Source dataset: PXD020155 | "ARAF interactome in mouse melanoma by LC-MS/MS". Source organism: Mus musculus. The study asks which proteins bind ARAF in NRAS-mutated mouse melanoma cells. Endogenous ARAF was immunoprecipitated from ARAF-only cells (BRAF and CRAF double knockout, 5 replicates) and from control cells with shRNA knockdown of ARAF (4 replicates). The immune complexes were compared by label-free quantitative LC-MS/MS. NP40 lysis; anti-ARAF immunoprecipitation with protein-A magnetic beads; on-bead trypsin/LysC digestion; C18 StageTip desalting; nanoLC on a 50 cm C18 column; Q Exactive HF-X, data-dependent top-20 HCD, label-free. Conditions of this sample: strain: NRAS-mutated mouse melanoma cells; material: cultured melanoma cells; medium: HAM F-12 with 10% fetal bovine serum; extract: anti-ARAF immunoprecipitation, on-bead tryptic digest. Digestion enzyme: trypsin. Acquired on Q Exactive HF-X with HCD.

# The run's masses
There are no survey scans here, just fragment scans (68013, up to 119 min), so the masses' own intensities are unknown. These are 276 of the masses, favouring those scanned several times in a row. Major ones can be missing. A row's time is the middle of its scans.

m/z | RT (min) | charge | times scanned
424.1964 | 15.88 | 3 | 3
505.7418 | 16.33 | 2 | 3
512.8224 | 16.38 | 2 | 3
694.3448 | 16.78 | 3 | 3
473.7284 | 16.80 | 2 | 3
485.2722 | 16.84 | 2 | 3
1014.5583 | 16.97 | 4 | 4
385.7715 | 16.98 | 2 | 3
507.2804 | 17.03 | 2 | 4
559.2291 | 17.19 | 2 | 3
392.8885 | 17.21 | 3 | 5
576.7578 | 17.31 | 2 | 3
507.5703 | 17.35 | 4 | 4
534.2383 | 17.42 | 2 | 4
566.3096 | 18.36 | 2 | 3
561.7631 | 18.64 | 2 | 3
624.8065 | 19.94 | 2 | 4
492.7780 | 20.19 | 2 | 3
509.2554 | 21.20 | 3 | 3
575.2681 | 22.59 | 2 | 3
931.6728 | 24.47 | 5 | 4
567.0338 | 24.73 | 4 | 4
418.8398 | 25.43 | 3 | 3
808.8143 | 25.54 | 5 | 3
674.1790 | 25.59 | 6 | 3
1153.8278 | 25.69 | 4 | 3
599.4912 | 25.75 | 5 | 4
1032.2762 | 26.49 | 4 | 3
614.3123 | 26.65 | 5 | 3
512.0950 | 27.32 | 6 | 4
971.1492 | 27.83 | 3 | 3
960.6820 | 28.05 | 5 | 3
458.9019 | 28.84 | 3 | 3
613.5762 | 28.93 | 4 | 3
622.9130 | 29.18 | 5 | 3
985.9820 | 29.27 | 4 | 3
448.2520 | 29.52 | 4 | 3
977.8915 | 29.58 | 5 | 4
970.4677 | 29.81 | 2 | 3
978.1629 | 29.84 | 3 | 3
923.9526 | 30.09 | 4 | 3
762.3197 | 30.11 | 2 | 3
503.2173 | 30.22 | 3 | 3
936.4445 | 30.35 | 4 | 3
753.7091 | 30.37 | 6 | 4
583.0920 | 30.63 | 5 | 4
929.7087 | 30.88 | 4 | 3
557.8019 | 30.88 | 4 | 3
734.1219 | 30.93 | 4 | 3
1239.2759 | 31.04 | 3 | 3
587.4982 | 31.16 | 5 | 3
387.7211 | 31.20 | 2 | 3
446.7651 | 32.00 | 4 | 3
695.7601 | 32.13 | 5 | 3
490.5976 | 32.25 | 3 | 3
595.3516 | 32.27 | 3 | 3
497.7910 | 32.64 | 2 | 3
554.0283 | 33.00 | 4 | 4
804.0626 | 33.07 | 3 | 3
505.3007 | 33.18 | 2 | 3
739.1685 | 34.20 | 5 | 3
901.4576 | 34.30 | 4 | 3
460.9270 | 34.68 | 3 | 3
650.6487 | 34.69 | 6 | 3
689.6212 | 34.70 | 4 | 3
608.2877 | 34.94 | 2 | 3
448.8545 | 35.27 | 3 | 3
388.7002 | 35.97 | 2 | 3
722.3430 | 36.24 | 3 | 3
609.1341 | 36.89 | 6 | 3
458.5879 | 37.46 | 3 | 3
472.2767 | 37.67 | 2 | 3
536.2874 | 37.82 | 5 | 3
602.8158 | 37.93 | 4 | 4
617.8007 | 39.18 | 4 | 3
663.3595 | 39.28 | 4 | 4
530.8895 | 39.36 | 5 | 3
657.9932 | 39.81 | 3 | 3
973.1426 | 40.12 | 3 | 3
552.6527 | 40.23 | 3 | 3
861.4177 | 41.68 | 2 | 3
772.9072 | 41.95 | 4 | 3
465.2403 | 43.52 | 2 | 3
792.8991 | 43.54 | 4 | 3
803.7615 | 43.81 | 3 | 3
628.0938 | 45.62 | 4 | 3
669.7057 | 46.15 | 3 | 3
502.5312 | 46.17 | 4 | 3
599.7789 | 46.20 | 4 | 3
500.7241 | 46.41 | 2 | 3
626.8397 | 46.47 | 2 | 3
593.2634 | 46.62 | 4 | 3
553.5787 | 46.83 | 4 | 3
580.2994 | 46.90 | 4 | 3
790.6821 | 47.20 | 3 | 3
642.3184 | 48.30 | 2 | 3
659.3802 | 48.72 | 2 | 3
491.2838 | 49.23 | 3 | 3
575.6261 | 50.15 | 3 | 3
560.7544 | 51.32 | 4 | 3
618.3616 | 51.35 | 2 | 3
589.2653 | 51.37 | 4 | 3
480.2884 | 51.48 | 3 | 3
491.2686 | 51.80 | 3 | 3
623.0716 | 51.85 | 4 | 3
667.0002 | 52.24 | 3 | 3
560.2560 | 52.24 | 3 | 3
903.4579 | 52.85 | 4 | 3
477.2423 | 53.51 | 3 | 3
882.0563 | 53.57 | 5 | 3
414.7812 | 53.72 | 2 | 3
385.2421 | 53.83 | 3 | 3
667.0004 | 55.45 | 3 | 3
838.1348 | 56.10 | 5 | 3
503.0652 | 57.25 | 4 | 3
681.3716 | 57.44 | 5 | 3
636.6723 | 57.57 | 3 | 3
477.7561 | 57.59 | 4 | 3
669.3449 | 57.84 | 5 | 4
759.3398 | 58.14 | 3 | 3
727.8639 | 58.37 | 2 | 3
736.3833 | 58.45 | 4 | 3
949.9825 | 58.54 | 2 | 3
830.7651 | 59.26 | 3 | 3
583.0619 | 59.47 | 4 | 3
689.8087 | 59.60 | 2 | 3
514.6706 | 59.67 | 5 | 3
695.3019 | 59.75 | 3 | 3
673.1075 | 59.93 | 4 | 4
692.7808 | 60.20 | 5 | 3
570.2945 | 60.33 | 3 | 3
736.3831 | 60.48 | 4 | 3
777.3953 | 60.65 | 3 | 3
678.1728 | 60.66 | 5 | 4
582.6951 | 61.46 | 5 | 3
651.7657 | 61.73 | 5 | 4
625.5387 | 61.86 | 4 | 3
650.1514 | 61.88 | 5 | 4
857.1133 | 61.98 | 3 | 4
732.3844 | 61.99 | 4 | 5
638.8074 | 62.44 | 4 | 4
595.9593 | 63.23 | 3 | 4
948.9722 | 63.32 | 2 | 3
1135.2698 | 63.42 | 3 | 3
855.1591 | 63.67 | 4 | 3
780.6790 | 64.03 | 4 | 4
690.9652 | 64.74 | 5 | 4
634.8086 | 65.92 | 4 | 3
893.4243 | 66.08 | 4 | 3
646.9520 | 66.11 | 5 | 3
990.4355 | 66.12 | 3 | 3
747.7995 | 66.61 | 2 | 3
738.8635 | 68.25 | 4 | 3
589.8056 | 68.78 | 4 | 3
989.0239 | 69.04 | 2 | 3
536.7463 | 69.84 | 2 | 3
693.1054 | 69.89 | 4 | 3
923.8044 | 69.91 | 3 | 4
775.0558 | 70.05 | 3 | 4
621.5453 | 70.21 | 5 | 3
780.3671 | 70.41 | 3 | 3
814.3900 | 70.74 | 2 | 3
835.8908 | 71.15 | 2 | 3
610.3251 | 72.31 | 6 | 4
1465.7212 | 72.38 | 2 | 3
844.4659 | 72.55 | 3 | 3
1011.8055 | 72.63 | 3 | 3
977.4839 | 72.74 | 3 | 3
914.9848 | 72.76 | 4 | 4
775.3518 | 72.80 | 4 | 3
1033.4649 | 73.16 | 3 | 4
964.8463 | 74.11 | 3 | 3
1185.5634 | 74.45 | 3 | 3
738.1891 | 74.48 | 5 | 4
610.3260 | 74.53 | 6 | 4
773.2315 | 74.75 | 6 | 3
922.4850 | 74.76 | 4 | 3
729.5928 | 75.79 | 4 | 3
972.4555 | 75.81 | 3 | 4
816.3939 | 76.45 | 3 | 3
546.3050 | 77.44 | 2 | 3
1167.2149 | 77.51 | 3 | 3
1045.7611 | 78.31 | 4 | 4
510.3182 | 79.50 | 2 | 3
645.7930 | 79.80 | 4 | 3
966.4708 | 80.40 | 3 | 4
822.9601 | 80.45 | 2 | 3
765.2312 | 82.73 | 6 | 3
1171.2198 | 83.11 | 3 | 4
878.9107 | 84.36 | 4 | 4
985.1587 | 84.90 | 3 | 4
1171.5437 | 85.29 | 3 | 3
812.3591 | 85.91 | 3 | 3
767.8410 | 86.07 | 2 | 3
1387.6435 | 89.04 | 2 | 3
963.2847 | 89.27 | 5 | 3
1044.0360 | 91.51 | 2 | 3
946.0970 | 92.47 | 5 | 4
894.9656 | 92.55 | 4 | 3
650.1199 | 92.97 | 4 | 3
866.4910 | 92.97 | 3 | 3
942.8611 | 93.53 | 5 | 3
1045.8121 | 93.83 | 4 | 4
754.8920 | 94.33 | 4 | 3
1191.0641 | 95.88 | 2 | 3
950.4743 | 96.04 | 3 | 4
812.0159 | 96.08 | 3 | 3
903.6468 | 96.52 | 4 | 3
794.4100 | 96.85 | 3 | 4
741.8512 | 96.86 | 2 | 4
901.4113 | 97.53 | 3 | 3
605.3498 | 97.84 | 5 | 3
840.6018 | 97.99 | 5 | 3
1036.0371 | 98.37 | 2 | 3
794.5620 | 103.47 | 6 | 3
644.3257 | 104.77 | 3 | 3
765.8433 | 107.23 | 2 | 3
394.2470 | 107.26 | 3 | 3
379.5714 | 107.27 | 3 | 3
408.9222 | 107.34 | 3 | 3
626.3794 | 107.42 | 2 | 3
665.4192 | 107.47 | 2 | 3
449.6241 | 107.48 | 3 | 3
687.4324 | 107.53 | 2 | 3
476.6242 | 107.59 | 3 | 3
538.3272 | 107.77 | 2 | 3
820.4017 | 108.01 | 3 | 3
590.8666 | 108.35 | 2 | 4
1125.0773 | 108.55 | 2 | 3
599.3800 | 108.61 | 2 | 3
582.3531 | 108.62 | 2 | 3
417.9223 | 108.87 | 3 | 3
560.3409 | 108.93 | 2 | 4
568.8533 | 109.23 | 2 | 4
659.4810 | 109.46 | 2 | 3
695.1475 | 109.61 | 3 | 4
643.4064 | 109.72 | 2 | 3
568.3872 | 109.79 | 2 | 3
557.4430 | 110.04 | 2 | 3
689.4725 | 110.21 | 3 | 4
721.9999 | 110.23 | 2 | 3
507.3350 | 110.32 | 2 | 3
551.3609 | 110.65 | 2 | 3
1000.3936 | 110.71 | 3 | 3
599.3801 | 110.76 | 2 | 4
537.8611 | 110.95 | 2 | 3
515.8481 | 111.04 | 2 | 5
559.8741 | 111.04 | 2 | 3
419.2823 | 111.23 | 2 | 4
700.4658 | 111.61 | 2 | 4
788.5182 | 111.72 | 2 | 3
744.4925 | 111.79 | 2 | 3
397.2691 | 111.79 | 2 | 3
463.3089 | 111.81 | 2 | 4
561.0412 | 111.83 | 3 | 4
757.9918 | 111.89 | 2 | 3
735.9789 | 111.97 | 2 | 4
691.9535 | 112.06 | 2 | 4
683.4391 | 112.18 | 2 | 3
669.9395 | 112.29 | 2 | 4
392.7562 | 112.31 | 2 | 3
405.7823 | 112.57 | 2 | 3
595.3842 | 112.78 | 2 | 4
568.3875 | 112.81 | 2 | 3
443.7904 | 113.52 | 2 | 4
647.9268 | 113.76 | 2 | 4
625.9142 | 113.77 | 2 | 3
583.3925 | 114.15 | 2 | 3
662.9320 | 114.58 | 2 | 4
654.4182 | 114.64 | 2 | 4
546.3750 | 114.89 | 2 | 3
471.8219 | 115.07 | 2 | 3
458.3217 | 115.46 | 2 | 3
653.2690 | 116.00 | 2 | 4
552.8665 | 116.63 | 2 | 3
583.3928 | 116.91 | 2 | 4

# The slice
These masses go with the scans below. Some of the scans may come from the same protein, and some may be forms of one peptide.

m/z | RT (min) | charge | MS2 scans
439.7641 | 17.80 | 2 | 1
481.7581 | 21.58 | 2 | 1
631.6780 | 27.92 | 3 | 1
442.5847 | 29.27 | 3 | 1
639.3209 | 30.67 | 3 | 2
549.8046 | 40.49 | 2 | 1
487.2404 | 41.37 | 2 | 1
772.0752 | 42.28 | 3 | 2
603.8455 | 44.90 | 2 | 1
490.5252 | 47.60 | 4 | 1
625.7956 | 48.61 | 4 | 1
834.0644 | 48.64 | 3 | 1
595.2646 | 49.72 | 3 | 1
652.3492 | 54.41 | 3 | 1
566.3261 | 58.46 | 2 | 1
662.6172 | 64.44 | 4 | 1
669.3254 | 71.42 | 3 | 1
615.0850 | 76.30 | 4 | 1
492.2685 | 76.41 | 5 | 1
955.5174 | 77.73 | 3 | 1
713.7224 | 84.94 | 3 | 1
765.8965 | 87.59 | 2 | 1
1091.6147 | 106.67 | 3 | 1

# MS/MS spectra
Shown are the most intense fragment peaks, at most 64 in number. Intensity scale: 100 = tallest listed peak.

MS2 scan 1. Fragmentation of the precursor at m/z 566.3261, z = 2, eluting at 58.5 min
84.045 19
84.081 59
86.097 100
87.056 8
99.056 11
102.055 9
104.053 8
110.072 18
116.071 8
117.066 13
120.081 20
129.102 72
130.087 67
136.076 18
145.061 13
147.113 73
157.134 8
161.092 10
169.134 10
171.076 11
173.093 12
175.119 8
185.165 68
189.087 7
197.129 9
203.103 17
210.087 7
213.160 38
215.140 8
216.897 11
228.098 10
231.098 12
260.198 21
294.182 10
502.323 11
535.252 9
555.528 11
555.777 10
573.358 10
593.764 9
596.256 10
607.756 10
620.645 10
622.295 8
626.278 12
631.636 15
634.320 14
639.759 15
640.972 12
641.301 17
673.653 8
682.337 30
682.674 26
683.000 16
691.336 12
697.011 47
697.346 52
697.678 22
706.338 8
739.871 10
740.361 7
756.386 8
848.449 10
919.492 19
Top hit: VLATLVQEMK
Estimated confidence: 0.99
Other possibilities: none found
Explained peaks: {"y1": 147.113, "y4": 535.252, "y5": 634.320, "y7": 848.449, "y8": 919.492, "b2": 213.160, "y1-H2O": 129.102, "y1-NH3": 130.087, "a2": 185.165, "imm(E-H2O)": 84.045, "imm(K-NH3)": 84.081, "imm(L/I)": 86.097, "imm(E)": 102.055, "imm(M)": 104.053}

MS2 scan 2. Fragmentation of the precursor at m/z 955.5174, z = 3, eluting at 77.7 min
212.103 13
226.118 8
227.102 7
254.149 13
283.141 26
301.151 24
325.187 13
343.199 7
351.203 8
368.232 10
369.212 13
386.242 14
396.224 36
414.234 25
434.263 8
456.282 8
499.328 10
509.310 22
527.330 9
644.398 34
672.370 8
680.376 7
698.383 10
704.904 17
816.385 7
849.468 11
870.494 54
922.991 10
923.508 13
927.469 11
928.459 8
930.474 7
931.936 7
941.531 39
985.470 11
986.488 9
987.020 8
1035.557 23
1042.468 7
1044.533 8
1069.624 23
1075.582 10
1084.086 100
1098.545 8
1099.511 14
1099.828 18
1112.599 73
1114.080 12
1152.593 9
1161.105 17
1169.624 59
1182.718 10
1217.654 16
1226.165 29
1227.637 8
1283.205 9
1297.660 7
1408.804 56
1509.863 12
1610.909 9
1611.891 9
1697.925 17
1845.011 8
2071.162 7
Top hit: AAGTLLNGPPQFSTTPEIKAPEPLSSLK
Estimated confidence: 0.99
Other possibilities: none found
Explained peaks: {"y4": 434.263, "y6": 644.398, "y8": 870.494, "y9": 941.531, "y10": 1069.624, "y11": 1182.718, "y13": 1408.804, "y13++": 704.904, "y14": 1509.863, "y15": 1610.909, "y16": 1697.925, "y16++": 849.468, "y17": 1845.011, "y17++": 922.991, "y18++": 987.020, "y19++": 1035.557, "y20++": 1084.086, "y21++": 1112.599, "y22++": 1169.624, "y23++": 1226.165, "b4": 301.151, "b5": 414.234, "b8": 698.383, "y9-H2O": 923.508, "y20-NH3++": 1075.582, "y22-NH3++": 1161.105, "y23-NH3++": 1217.654, "b4-H2O": 283.141, "b5-H2O": 396.224, "b6-H2O": 509.310, "b8-H2O": 680.376, "a5": 386.242, "internal PQ": 226.118, "internal PE": 227.102, "internal AGTL": 343.199}

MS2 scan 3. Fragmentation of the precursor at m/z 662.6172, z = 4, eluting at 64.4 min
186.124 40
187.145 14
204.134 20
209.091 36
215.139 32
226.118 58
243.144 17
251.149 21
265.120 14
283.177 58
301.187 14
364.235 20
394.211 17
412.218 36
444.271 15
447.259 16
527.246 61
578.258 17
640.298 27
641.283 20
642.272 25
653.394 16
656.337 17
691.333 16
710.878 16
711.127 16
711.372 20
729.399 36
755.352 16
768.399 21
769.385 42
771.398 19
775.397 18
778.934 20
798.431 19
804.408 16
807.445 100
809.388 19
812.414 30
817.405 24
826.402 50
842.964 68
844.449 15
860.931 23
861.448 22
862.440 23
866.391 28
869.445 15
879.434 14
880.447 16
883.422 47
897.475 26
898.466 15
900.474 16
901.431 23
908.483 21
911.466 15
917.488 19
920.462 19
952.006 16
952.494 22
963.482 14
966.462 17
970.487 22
Top hit: unidentified

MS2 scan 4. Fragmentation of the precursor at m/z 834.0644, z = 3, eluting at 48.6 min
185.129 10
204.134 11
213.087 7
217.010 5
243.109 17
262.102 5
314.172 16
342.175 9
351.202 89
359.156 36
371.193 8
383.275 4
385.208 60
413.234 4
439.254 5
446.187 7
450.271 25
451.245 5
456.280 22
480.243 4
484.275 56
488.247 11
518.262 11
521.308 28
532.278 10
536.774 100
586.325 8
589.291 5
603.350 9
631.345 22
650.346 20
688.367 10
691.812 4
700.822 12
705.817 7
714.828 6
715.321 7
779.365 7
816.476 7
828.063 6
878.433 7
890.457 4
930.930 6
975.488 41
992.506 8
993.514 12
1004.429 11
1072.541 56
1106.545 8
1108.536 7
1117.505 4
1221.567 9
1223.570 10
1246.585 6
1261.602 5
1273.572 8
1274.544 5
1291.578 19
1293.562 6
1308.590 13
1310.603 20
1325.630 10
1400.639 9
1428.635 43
Top hit: LMENMRNDISSHPPVEGSYAPR
Estimated confidence: 0.90
Other possibilities: none found
Explained peaks: {"y7": 779.365, "y8": 878.433, "y9": 975.488, "y9++": 488.247, "y10": 1072.541, "y10++": 536.774, "b8": 1004.429, "b9": 1117.505, "b11": 1291.578, "b12": 1428.635, "b12++": 714.828, "b11-H2O": 1273.572, "b11-NH3": 1274.544, "b12-H2O++": 705.817, "a12": 1400.639, "parent-H2O+++": 828.063, "internal PPVEG": 480.243}

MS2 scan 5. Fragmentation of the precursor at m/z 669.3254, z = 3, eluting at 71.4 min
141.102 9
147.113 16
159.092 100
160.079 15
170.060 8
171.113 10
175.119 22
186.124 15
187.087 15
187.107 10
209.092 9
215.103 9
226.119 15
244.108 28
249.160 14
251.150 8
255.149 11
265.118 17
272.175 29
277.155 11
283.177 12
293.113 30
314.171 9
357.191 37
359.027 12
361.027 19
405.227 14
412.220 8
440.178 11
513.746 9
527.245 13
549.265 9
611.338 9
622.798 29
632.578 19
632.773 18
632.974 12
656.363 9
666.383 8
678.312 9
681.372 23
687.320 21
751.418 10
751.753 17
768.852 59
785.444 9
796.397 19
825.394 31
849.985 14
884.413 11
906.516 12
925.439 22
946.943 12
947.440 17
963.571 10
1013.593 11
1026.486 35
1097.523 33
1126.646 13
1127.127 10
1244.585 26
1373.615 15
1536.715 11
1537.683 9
Top hit: LGWIYEFATEDSQRYK
Estimated confidence: 0.99
Other possibilities: none found
Explained peaks: {"y1": 147.113, "y5": 681.372, "y6": 796.397, "y7": 925.439, "y8": 1026.486, "y8++": 513.746, "y9": 1097.523, "y9++": 549.265, "y10": 1244.585, "y10++": 622.798, "y11++": 687.320, "y12++": 768.852, "y13++": 825.394, "y15++": 946.943, "b2": 171.113, "b3": 357.191, "y11-H2O++": 678.312, "internal GW": 244.108, "internal IY-CO": 249.160, "internal YE-CO": 265.118, "internal IY": 277.155, "internal YE": 293.113, "internal YEF": 440.178, "imm(W)": 159.092, "y15++ isotope": 947.440}

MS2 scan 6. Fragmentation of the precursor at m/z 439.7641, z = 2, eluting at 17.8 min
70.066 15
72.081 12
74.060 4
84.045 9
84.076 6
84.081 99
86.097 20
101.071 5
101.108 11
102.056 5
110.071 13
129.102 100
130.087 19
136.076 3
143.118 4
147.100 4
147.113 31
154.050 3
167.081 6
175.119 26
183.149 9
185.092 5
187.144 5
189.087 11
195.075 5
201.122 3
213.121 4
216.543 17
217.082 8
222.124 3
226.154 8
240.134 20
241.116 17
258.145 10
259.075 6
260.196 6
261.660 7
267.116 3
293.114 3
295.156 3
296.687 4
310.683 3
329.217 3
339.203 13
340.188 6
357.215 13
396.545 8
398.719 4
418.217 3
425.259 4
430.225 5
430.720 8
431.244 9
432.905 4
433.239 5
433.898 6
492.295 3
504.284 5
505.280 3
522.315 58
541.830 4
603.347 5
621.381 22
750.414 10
Top hit: KEVPIHR
Estimated confidence: 0.99
Other possibilities: none found
Explained peaks: {"y1": 175.119, "y3": 425.259, "y4": 522.315, "y4++": 261.660, "y5": 621.381, "y6": 750.414, "b2": 258.145, "b3": 357.215, "y2-NH3": 295.156, "y4-NH3": 505.280, "b2-H2O": 240.134, "b2-NH3": 241.116, "b3-H2O": 339.203, "b3-NH3": 340.188, "a1": 101.108, "a3": 329.217, "parent-NH3++": 431.244, "imm(P)": 70.066, "imm(V)": 72.081, "imm(E-H2O)": 84.045, "imm(K-NH3)": 84.081, "imm(L/I)": 86.097, "imm(E)": 102.056, "imm(H)": 110.071}

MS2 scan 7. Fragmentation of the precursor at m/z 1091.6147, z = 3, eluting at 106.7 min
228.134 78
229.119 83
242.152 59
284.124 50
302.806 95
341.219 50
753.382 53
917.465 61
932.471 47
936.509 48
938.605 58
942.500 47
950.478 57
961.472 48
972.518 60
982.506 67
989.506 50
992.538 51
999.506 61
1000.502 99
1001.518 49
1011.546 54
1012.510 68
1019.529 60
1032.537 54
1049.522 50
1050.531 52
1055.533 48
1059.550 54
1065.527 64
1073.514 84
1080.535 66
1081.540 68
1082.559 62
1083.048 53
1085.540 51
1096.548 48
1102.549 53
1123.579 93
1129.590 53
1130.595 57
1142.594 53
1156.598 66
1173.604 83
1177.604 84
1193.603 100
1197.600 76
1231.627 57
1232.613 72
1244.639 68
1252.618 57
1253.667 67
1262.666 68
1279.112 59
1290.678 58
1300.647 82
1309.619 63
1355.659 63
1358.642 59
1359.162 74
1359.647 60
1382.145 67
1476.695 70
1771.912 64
Top hit: no peptide assigned

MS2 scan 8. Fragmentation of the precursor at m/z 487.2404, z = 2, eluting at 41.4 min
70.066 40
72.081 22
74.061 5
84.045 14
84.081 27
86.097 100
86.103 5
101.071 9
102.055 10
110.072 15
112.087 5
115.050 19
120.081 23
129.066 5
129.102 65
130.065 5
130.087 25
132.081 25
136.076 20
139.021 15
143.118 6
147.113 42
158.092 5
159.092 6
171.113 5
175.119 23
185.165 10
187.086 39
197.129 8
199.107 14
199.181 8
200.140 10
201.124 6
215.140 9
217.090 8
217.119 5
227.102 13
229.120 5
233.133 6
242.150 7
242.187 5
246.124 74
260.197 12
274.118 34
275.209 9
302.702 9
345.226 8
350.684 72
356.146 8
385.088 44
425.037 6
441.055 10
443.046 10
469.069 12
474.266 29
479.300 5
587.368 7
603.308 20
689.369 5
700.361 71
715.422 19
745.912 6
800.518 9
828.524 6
Top hit: SWPEEVAR
Estimated confidence: 0.98
Other possibilities: none found
Explained peaks: {"y1": 175.119, "y3": 345.226, "y4": 474.266, "y5": 603.308, "y6": 700.361, "y6++": 350.684, "b2": 274.118, "y1-NH3": 158.092, "a2": 246.124, "internal PEE": 356.146, "imm(P)": 70.066, "imm(V)": 72.081, "imm(E-H2O)": 84.045, "imm(E)": 102.055, "imm(R-NH3)": 112.087, "imm(W)": 159.092}

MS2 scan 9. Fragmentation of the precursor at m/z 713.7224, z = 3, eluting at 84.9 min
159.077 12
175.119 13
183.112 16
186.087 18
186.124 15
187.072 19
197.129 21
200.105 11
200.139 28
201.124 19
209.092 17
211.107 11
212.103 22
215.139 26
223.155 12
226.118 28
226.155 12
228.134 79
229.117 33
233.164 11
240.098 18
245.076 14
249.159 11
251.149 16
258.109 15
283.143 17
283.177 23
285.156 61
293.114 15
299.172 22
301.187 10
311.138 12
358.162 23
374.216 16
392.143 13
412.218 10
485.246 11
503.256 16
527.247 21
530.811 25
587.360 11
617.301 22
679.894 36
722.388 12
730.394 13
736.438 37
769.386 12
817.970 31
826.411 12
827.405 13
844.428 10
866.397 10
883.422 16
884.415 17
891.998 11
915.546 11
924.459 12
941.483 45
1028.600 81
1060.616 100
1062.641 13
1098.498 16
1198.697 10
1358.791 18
Top hit: LDEFYIGQIPLKEVTFAR
Estimated confidence: 0.99
Other possibilities: none found
Explained peaks: {"y1": 175.119, "y6": 722.388, "y9": 1060.616, "y9++": 530.811, "y10++": 587.360, "y12": 1358.791, "y12++": 679.894, "y13++": 736.438, "y14++": 817.970, "b2": 229.117, "b3": 358.162, "b2-H2O": 211.107, "a2": 201.124, "internal IGQ": 299.172}

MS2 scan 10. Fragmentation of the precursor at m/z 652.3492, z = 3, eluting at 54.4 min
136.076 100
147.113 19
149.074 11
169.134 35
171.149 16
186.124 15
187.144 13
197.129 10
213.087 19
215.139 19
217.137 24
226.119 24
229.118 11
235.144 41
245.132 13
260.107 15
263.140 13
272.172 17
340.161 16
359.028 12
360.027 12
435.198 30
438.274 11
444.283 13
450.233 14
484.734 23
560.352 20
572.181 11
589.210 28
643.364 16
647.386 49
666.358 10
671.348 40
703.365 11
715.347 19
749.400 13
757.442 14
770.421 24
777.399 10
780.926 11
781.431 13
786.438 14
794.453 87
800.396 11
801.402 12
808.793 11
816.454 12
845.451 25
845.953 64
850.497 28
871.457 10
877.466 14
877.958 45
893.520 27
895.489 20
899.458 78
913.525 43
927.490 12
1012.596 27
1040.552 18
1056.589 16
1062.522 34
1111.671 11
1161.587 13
Top hit: AGRSEAVVEYVFSGSRLK
Estimated confidence: 0.90
Other possibilities: none found
Explained peaks: {"y1": 147.113, "y5": 560.352, "y6": 647.386, "y7": 794.453, "y8": 893.520, "y9": 1056.589, "b7": 671.348, "b8": 770.421, "b9": 899.458, "b9++": 450.233, "b10": 1062.522, "b11": 1161.587, "imm(Y)": 136.076}

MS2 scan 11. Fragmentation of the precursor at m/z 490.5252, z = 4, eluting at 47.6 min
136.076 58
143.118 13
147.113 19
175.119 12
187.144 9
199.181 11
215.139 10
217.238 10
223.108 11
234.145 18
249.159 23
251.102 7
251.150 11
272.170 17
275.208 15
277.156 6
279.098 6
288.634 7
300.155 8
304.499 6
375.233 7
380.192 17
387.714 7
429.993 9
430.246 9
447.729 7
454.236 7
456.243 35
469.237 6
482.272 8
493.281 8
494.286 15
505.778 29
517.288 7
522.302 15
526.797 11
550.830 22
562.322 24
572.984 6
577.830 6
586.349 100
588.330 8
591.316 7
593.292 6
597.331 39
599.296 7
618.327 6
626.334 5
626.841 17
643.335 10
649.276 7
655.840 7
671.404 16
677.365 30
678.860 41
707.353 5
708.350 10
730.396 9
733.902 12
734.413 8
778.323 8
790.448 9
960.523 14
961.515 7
Top hit: LEHLITELVHQRDVTR
Estimated confidence: 0.99
Other possibilities: none found
Explained peaks: {"y1": 175.119, "y3": 375.233, "y6++": 387.714, "y7++": 456.243, "y7+++": 304.499, "y8++": 505.778, "y9++": 562.322, "y10++": 626.841, "y11++": 677.365, "y12++": 733.902, "y13++": 790.448, "y14+++": 572.984, "y14++++": 429.993, "b3": 380.192, "b4": 493.281, "y7-NH3++": 447.729, "y10-NH3++": 618.327, "a2": 215.139, "y14++++ isotope": 430.246}

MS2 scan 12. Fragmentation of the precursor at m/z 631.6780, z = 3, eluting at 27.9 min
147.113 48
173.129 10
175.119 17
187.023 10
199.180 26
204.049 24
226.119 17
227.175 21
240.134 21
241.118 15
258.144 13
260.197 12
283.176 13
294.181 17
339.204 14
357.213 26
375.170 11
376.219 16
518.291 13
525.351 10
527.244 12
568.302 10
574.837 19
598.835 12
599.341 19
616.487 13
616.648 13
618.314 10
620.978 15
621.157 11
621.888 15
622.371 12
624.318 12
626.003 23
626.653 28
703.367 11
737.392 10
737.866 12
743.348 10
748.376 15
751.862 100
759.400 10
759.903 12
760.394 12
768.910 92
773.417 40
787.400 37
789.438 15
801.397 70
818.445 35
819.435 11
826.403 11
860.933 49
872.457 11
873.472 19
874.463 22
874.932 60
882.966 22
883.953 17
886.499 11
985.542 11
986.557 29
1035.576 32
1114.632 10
Against scan 6, this peptide measures about 1014.50 Da heavier. Recurring here: that scan's b2 and b3. Moved by the same mass, divided by the ion's charge: scan 6's y4++ to 768.910 (y14++ here).
Top hit: KEVPIHRVADISGDTQK
Estimated confidence: 0.90
Other possibilities: none found
Explained peaks: {"y1": 147.113, "y3": 376.219, "y7": 748.376, "y14++": 768.910, "y15++": 818.445, "y16++": 882.966, "b2": 258.144, "b3": 357.213, "b14++": 759.400, "y14-H2O++": 759.903, "y14-NH3++": 760.394, "b2-H2O": 240.134, "b2-NH3": 241.118, "b3-H2O": 339.204, "parent-NH3+++": 626.003}

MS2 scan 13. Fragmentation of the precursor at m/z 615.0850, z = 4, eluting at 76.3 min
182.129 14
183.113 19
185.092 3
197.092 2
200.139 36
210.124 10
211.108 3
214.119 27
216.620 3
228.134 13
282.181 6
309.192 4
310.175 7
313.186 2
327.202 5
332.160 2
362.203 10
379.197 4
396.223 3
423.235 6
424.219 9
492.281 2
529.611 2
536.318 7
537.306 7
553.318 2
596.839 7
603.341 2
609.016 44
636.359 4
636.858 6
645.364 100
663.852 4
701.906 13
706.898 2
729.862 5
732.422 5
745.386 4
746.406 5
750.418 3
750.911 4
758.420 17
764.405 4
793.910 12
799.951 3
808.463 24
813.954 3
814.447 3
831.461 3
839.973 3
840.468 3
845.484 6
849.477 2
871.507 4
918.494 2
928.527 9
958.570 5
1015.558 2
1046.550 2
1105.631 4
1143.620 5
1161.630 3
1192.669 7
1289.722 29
Top hit: LRPLYDIPYMFEAREFLRK
Estimated confidence: 0.60
Other possibilities: other, probability 0.40
Explained peaks: {"y10++": 663.852, "y11++": 745.386, "y12++": 793.910, "y12+++": 529.611, "b6": 758.420, "b7": 871.507, "y3-NH3++": 200.139}
Likely interfering peptide: QVVNIPSFIVRLDSQK (3+, m/z 615.02): b2 228.134, b3 327.202, y3 362.203, y7 845.484, y8 958.570, y9 1105.631, y10 1192.669, y11 1289.722

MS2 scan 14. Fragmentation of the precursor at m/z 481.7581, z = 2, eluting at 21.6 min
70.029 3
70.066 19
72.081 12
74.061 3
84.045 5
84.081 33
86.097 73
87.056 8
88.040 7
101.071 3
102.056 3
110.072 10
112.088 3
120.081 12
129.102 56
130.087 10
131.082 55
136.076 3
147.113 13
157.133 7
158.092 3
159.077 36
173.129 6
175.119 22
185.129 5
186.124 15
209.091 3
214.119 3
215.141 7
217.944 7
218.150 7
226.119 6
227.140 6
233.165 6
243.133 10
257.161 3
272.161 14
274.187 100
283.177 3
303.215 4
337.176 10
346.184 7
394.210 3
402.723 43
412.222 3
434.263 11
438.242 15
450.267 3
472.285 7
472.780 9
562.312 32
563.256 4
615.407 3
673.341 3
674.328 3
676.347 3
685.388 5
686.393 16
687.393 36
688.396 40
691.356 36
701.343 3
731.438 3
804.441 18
Top hit: SALEQMRK
Estimated confidence: 0.99
Other possibilities: none found
Explained peaks: {"y1": 147.113, "y2": 303.215, "y4": 562.312, "y5": 691.356, "y5++": 346.184, "y6": 804.441, "y6++": 402.723, "y7++": 438.242, "b2": 159.077, "b3": 272.161, "y1-H2O": 129.102, "y1-NH3": 130.087, "y5-H2O": 673.341, "y5-NH3": 674.328, "y5-H2O++": 337.176, "y6-NH3++": 394.210, "a2": 131.082, "internal AL-CO": 157.133, "internal AL": 185.129, "internal LE-CO": 215.141, "internal LE": 243.133, "imm(E-H2O)": 84.045, "imm(K-NH3)": 84.081, "imm(L/I)": 86.097, "imm(Q)": 101.071, "imm(E)": 102.056, "imm(R-NH3)": 112.088}

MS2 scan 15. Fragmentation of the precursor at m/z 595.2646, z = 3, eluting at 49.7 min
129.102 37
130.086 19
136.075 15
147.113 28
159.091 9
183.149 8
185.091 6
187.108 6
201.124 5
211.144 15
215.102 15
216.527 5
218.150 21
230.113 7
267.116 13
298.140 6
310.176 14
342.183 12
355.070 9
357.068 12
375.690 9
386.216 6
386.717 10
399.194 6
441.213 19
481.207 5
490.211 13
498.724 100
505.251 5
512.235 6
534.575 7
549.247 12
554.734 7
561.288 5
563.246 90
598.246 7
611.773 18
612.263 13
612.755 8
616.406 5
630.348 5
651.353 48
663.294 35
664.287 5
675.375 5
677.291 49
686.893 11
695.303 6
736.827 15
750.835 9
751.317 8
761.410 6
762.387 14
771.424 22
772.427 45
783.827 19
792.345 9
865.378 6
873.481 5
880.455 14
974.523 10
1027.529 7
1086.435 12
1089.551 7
Top hit: MREMFFEDHIDDAK
Estimated confidence: 0.90
Other possibilities: none found
Explained peaks: {"y1": 147.113, "y2": 218.150, "y5": 561.288, "b5": 695.303, "b8": 1086.435, "b9++": 612.263, "b12++": 783.827, "y1-H2O": 129.102, "y1-NH3": 130.086, "y2-NH3": 201.124, "b5-H2O": 677.291}
Likely interfering peptide: RRGHNEMDEPMFTQPLMYK (4+, m/z 595.78): y2 310.176, y3 441.213, y5 651.353, y7 880.455, y8 1027.529

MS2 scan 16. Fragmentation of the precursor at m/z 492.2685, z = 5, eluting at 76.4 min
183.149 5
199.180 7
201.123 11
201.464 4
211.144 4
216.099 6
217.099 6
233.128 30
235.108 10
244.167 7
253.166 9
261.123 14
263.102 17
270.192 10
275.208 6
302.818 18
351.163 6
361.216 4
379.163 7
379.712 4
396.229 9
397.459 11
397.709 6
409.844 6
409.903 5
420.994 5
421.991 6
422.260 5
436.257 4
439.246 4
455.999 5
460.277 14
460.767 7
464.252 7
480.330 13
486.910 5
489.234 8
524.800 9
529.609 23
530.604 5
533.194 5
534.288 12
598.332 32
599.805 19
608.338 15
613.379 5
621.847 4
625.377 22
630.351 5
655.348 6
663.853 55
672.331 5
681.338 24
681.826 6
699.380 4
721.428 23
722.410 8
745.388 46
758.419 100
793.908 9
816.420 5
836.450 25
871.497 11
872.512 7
Top hit: LRPLYDIPYMFEAREFLRK
Estimated confidence: 0.99
Other possibilities: none found
Explained peaks: {"y7++": 460.277, "y8++": 524.800, "y9++": 598.332, "y10++": 663.853, "y11++": 745.388, "y12++": 793.908, "y12+++": 529.609, "b2": 270.192, "b4": 480.330, "b6": 758.419, "b6++": 379.712, "b7": 871.497, "b7++": 436.257, "b16+++": 681.338, "y10-NH3++": 655.348, "b2-NH3": 253.166, "b5-H2O": 625.377, "internal PL-CO": 183.149, "internal PL": 211.144, "internal PY-CO": 233.128, "internal PY": 261.123, "internal PLYD": 489.234}

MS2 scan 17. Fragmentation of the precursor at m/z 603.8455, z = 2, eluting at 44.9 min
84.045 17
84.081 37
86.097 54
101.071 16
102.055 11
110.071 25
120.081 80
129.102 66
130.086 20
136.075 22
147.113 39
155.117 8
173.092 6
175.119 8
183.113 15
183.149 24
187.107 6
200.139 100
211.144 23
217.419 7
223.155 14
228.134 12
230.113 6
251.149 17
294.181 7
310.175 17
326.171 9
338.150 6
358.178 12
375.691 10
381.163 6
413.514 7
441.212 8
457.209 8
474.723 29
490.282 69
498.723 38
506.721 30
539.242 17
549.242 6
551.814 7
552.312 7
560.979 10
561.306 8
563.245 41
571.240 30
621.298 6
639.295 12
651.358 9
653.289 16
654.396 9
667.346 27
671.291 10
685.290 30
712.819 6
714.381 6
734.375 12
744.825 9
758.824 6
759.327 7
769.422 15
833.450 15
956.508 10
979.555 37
Top hit: NLPLDHASLVK
Estimated confidence: 0.90
Other possibilities: none found
Explained peaks: {"y1": 147.113, "y6": 654.396, "y7": 769.422, "y9": 979.555, "y9++": 490.282, "b2": 228.134, "y1-H2O": 129.102, "y1-NH3": 130.086, "a2": 200.139, "internal PLD": 326.171, "internal PLDHAS": 621.298, "imm(K-NH3)": 84.081, "imm(L/I)": 86.097, "imm(H)": 110.071}

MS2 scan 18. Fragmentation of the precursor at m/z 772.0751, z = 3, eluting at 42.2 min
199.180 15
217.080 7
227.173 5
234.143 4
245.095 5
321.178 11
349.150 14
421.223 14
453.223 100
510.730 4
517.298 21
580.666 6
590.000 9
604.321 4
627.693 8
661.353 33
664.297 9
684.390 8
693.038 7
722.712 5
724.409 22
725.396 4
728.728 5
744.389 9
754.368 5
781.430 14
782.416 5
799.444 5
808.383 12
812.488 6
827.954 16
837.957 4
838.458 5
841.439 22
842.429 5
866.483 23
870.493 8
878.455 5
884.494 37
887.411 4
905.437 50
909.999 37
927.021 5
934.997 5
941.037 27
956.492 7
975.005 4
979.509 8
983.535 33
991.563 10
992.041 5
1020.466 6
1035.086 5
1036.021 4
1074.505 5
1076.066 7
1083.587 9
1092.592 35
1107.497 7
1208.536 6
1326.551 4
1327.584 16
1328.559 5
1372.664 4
Top hit: YGQFSGLNPGGRPITPPRNSAK
Estimated confidence: 0.90
Other possibilities: none found
Explained peaks: {"y14++": 724.409, "y15++": 781.430, "y17++": 866.483, "y18++": 909.999, "y19++": 983.535, "y21++": 1076.066, "b3": 349.150}

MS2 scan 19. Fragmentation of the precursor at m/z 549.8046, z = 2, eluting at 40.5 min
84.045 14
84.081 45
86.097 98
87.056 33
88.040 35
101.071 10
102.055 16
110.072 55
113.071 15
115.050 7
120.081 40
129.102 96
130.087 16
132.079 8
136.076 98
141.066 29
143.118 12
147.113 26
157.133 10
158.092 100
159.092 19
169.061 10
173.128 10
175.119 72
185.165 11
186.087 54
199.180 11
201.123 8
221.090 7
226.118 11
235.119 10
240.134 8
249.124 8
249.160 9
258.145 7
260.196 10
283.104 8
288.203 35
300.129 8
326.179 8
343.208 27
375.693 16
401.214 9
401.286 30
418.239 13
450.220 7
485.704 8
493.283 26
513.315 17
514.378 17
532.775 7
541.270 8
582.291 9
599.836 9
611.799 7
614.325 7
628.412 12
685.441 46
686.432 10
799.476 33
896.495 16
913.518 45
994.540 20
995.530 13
Top hit: NANNGNLLLR
Estimated confidence: 0.99
Other possibilities: none found
Explained peaks: {"y1": 175.119, "y2": 288.203, "y3": 401.286, "y5": 628.412, "y6": 685.441, "y7": 799.476, "y8": 913.518, "b2": 186.087, "b3": 300.129, "y8-NH3": 896.495, "b2-NH3": 169.061, "b3-NH3": 283.104, "a1": 87.056, "a2": 158.092, "imm(L/I)": 86.097}

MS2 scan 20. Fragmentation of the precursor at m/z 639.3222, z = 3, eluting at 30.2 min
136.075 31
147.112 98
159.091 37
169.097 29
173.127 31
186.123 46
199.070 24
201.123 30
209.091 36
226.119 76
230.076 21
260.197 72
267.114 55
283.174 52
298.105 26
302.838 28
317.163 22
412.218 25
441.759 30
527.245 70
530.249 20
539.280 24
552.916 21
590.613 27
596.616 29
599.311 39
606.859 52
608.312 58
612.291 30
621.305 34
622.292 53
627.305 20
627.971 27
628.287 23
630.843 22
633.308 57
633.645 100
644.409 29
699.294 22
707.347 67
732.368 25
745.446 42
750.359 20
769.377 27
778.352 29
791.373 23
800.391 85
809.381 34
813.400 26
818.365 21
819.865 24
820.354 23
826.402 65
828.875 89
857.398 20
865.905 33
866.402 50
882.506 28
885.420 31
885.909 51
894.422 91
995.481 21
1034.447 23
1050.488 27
Top hit: KGMWSEGNGSHTIRDLK
Estimated confidence: 0.99
Other possibilities: none found
Explained peaks: {"y1": 147.112, "y2": 260.197, "y5": 644.409, "y6": 745.446, "y7": 882.506, "y7++": 441.759, "y11++": 599.311, "y13++": 707.347, "y14++": 800.391, "y15++": 865.905, "y16++": 894.422, "y16+++": 596.616, "b2": 186.123, "b3": 317.163, "b10": 1034.447, "b15++": 828.875, "b16++": 885.420, "y14-H2O++": 791.373, "y15-NH3++": 857.398, "y16-NH3++": 885.909, "b2-NH3": 169.097, "b15-H2O++": 819.865, "b15-NH3++": 820.354, "parent-H2O+++": 633.308, "parent-NH3+++": 633.645, "imm(W)": 159.091, "y15++ isotope": 866.402}

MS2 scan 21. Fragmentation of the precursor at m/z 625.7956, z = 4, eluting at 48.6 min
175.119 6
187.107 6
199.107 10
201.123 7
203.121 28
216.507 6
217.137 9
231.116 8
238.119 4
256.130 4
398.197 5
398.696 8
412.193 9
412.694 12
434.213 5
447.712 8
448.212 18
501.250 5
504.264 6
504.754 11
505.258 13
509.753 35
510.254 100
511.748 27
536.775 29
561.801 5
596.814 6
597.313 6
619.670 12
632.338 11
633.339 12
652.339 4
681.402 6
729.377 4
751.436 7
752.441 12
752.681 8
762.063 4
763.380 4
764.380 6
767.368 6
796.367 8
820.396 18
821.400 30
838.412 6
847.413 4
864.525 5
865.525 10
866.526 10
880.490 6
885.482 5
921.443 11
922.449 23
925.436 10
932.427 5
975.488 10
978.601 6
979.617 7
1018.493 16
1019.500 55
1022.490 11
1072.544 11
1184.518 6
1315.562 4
The same neutral mass as scan 4, at another charge and at about the same time. The peaks in common include that scan's y9, y10 and y10++.
Top hit: LMENMRNDISSHPPVEGSYAPR
Estimated confidence: 0.60
Other possibilities: other, probability 0.40
Explained peaks: {"y1": 175.119, "y9": 975.488, "y10": 1072.544, "y10++": 536.775, "y20+++": 752.681, "y21+++": 796.367, "a2": 217.137}

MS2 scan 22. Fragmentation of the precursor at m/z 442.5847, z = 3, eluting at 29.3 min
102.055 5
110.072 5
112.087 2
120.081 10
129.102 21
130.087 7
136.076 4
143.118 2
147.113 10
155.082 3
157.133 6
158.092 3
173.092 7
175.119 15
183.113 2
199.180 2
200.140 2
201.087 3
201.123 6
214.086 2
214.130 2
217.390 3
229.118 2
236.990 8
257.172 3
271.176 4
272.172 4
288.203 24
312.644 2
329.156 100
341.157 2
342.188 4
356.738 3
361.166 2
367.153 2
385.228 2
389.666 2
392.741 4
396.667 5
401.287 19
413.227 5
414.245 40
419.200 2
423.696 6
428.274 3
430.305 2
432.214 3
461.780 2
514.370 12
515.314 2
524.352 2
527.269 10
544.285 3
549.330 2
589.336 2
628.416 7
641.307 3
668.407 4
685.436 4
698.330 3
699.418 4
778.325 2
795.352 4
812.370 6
Against scan 19, this peptide measures about 227.14 Da heavier. The peaks in common include scan 19's y1, y2, y3, y5 and y6. Shifted by that mass: that scan's b2 to 413.227 (b4 here), b3 to 527.269 (b5 here).
Top hit: ARNANNGNLLLR
Estimated confidence: 0.99
Other possibilities: none found
Explained peaks: {"y1": 175.119, "y2": 288.203, "y3": 401.287, "y4": 514.370, "y5": 628.416, "y6": 685.436, "b3": 342.188, "b4": 413.227, "b5": 527.269, "b6": 641.307, "b7": 698.330, "b8": 812.370, "y1-NH3": 158.092, "y2-NH3": 271.176, "y6-NH3": 668.407, "b6-NH3++": 312.644, "b7-NH3++": 341.157, "b8-NH3": 795.352, "a4": 385.228, "imm(R-NH3)": 112.087}

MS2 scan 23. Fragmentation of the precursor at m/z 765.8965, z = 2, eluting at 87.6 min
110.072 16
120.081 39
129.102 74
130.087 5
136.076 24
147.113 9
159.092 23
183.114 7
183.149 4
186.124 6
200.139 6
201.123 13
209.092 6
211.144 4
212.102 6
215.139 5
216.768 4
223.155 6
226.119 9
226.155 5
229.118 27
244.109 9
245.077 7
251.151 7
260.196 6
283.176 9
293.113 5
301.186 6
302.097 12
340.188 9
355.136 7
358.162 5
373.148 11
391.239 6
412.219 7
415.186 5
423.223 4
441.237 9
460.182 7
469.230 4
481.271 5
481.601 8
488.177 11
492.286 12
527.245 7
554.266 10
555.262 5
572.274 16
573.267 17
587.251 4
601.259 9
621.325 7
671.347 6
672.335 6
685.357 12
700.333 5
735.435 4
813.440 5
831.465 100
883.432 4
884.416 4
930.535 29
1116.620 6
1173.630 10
Top hit: LDEGWVPLETMIK
Estimated confidence: 0.99
Other possibilities: none found
Explained peaks: {"y1": 147.113, "y2": 260.196, "y3": 391.239, "y4": 492.286, "y5": 621.325, "y7": 831.465, "y8": 930.535, "y9": 1116.620, "y10": 1173.630, "b2": 229.118, "b3": 358.162, "b4": 415.186, "b5": 601.259, "b6": 700.333, "y1-H2O": 129.102, "y1-NH3": 130.087, "y7-H2O": 813.440, "a2": 201.123, "a5": 573.267, "a6": 672.335, "internal DEG": 302.097, "internal PLE": 340.188, "internal EGW": 373.148, "internal PLET": 441.237, "internal DEGW": 488.177, "internal PLETM": 572.274, "internal PLETMI": 685.357, "imm(W)": 159.092}

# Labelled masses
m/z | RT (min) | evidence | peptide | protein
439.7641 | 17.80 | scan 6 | KEVPIHR | Snd1
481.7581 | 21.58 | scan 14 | SALEQMRK | Dync1h1
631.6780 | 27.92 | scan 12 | KEVPIHRVADISGDTQK | Snd1
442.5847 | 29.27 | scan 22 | ARNANNGNLLLR | Ssb
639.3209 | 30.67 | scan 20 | KGMWSEGNGSHTIRDLK | Snd1
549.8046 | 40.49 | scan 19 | NANNGNLLLR | Ssb
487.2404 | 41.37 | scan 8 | SWPEEVAR | Setd1a
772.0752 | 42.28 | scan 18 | YGQFSGLNPGGRPITPPRNSAK | Ppp1ca
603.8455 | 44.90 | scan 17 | NLPLDHASLVK | Setd1a
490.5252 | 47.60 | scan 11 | LEHLITELVHQRDVTR | Dync1h1
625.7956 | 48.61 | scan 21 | LMENMRNDISSHPPVEGSYAPR (uncertain) | Snd1, if the peptide is right
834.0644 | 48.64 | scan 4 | LMENMRNDISSHPPVEGSYAPR | Snd1
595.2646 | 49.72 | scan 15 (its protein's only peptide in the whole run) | MREMFFEDHIDDAK | Cnot7 (rests on one peptide)
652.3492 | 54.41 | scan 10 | AGRSEAVVEYVFSGSRLK | Snd1
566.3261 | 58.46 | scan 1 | VLATLVQEMK | Setd1a
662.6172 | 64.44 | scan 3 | no label | -
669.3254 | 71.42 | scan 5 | LGWIYEFATEDSQRYK | Ypel5
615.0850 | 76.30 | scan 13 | LRPLYDIPYMFEAREFLRK (uncertain) | Snd1, if the peptide is right
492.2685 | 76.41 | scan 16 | LRPLYDIPYMFEAREFLRK | Snd1
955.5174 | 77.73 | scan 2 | AAGTLLNGPPQFSTTPEIKAPEPLSSLK | Cnot3
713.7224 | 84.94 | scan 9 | LDEFYIGQIPLKEVTFAR | Setd1a
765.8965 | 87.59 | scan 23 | LDEGWVPLETMIK | Ssb
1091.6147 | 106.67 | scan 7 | no label | -

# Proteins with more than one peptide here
- Scans 1, 8, 9 and 17: 4 peptides of Histone-lysine N-methyltransferase SETD1A (Setd1a, E9PYH6). These scans cover residues 83-100, 809-818 and 1216-1234 of its 1716 residues.
- Scans 4, 6, 10, 12, 16 and 20: 6 peptides of Staphylococcal nuclease domain-containing protein 1 (Snd1, Q78PY7). These scans cover residues 161-177, 390-408, 497-513, 524-541 and 710-731 of its 910 residues. Scans 13 and 21 may belong here too.
- Scans 11 and 14: 2 peptides of Cytoplasmic dynein 1 heavy chain 1 (Dync1h1, Q9JHU4). These scans cover residues 58-65 and 1806-1821 of its 4644 residues.
- Scans 19, 22 and 23: 3 peptides of Lupus La protein homolog (Ssb, P32067). These scans cover residues 42-54 and 285-296 of its 415 residues.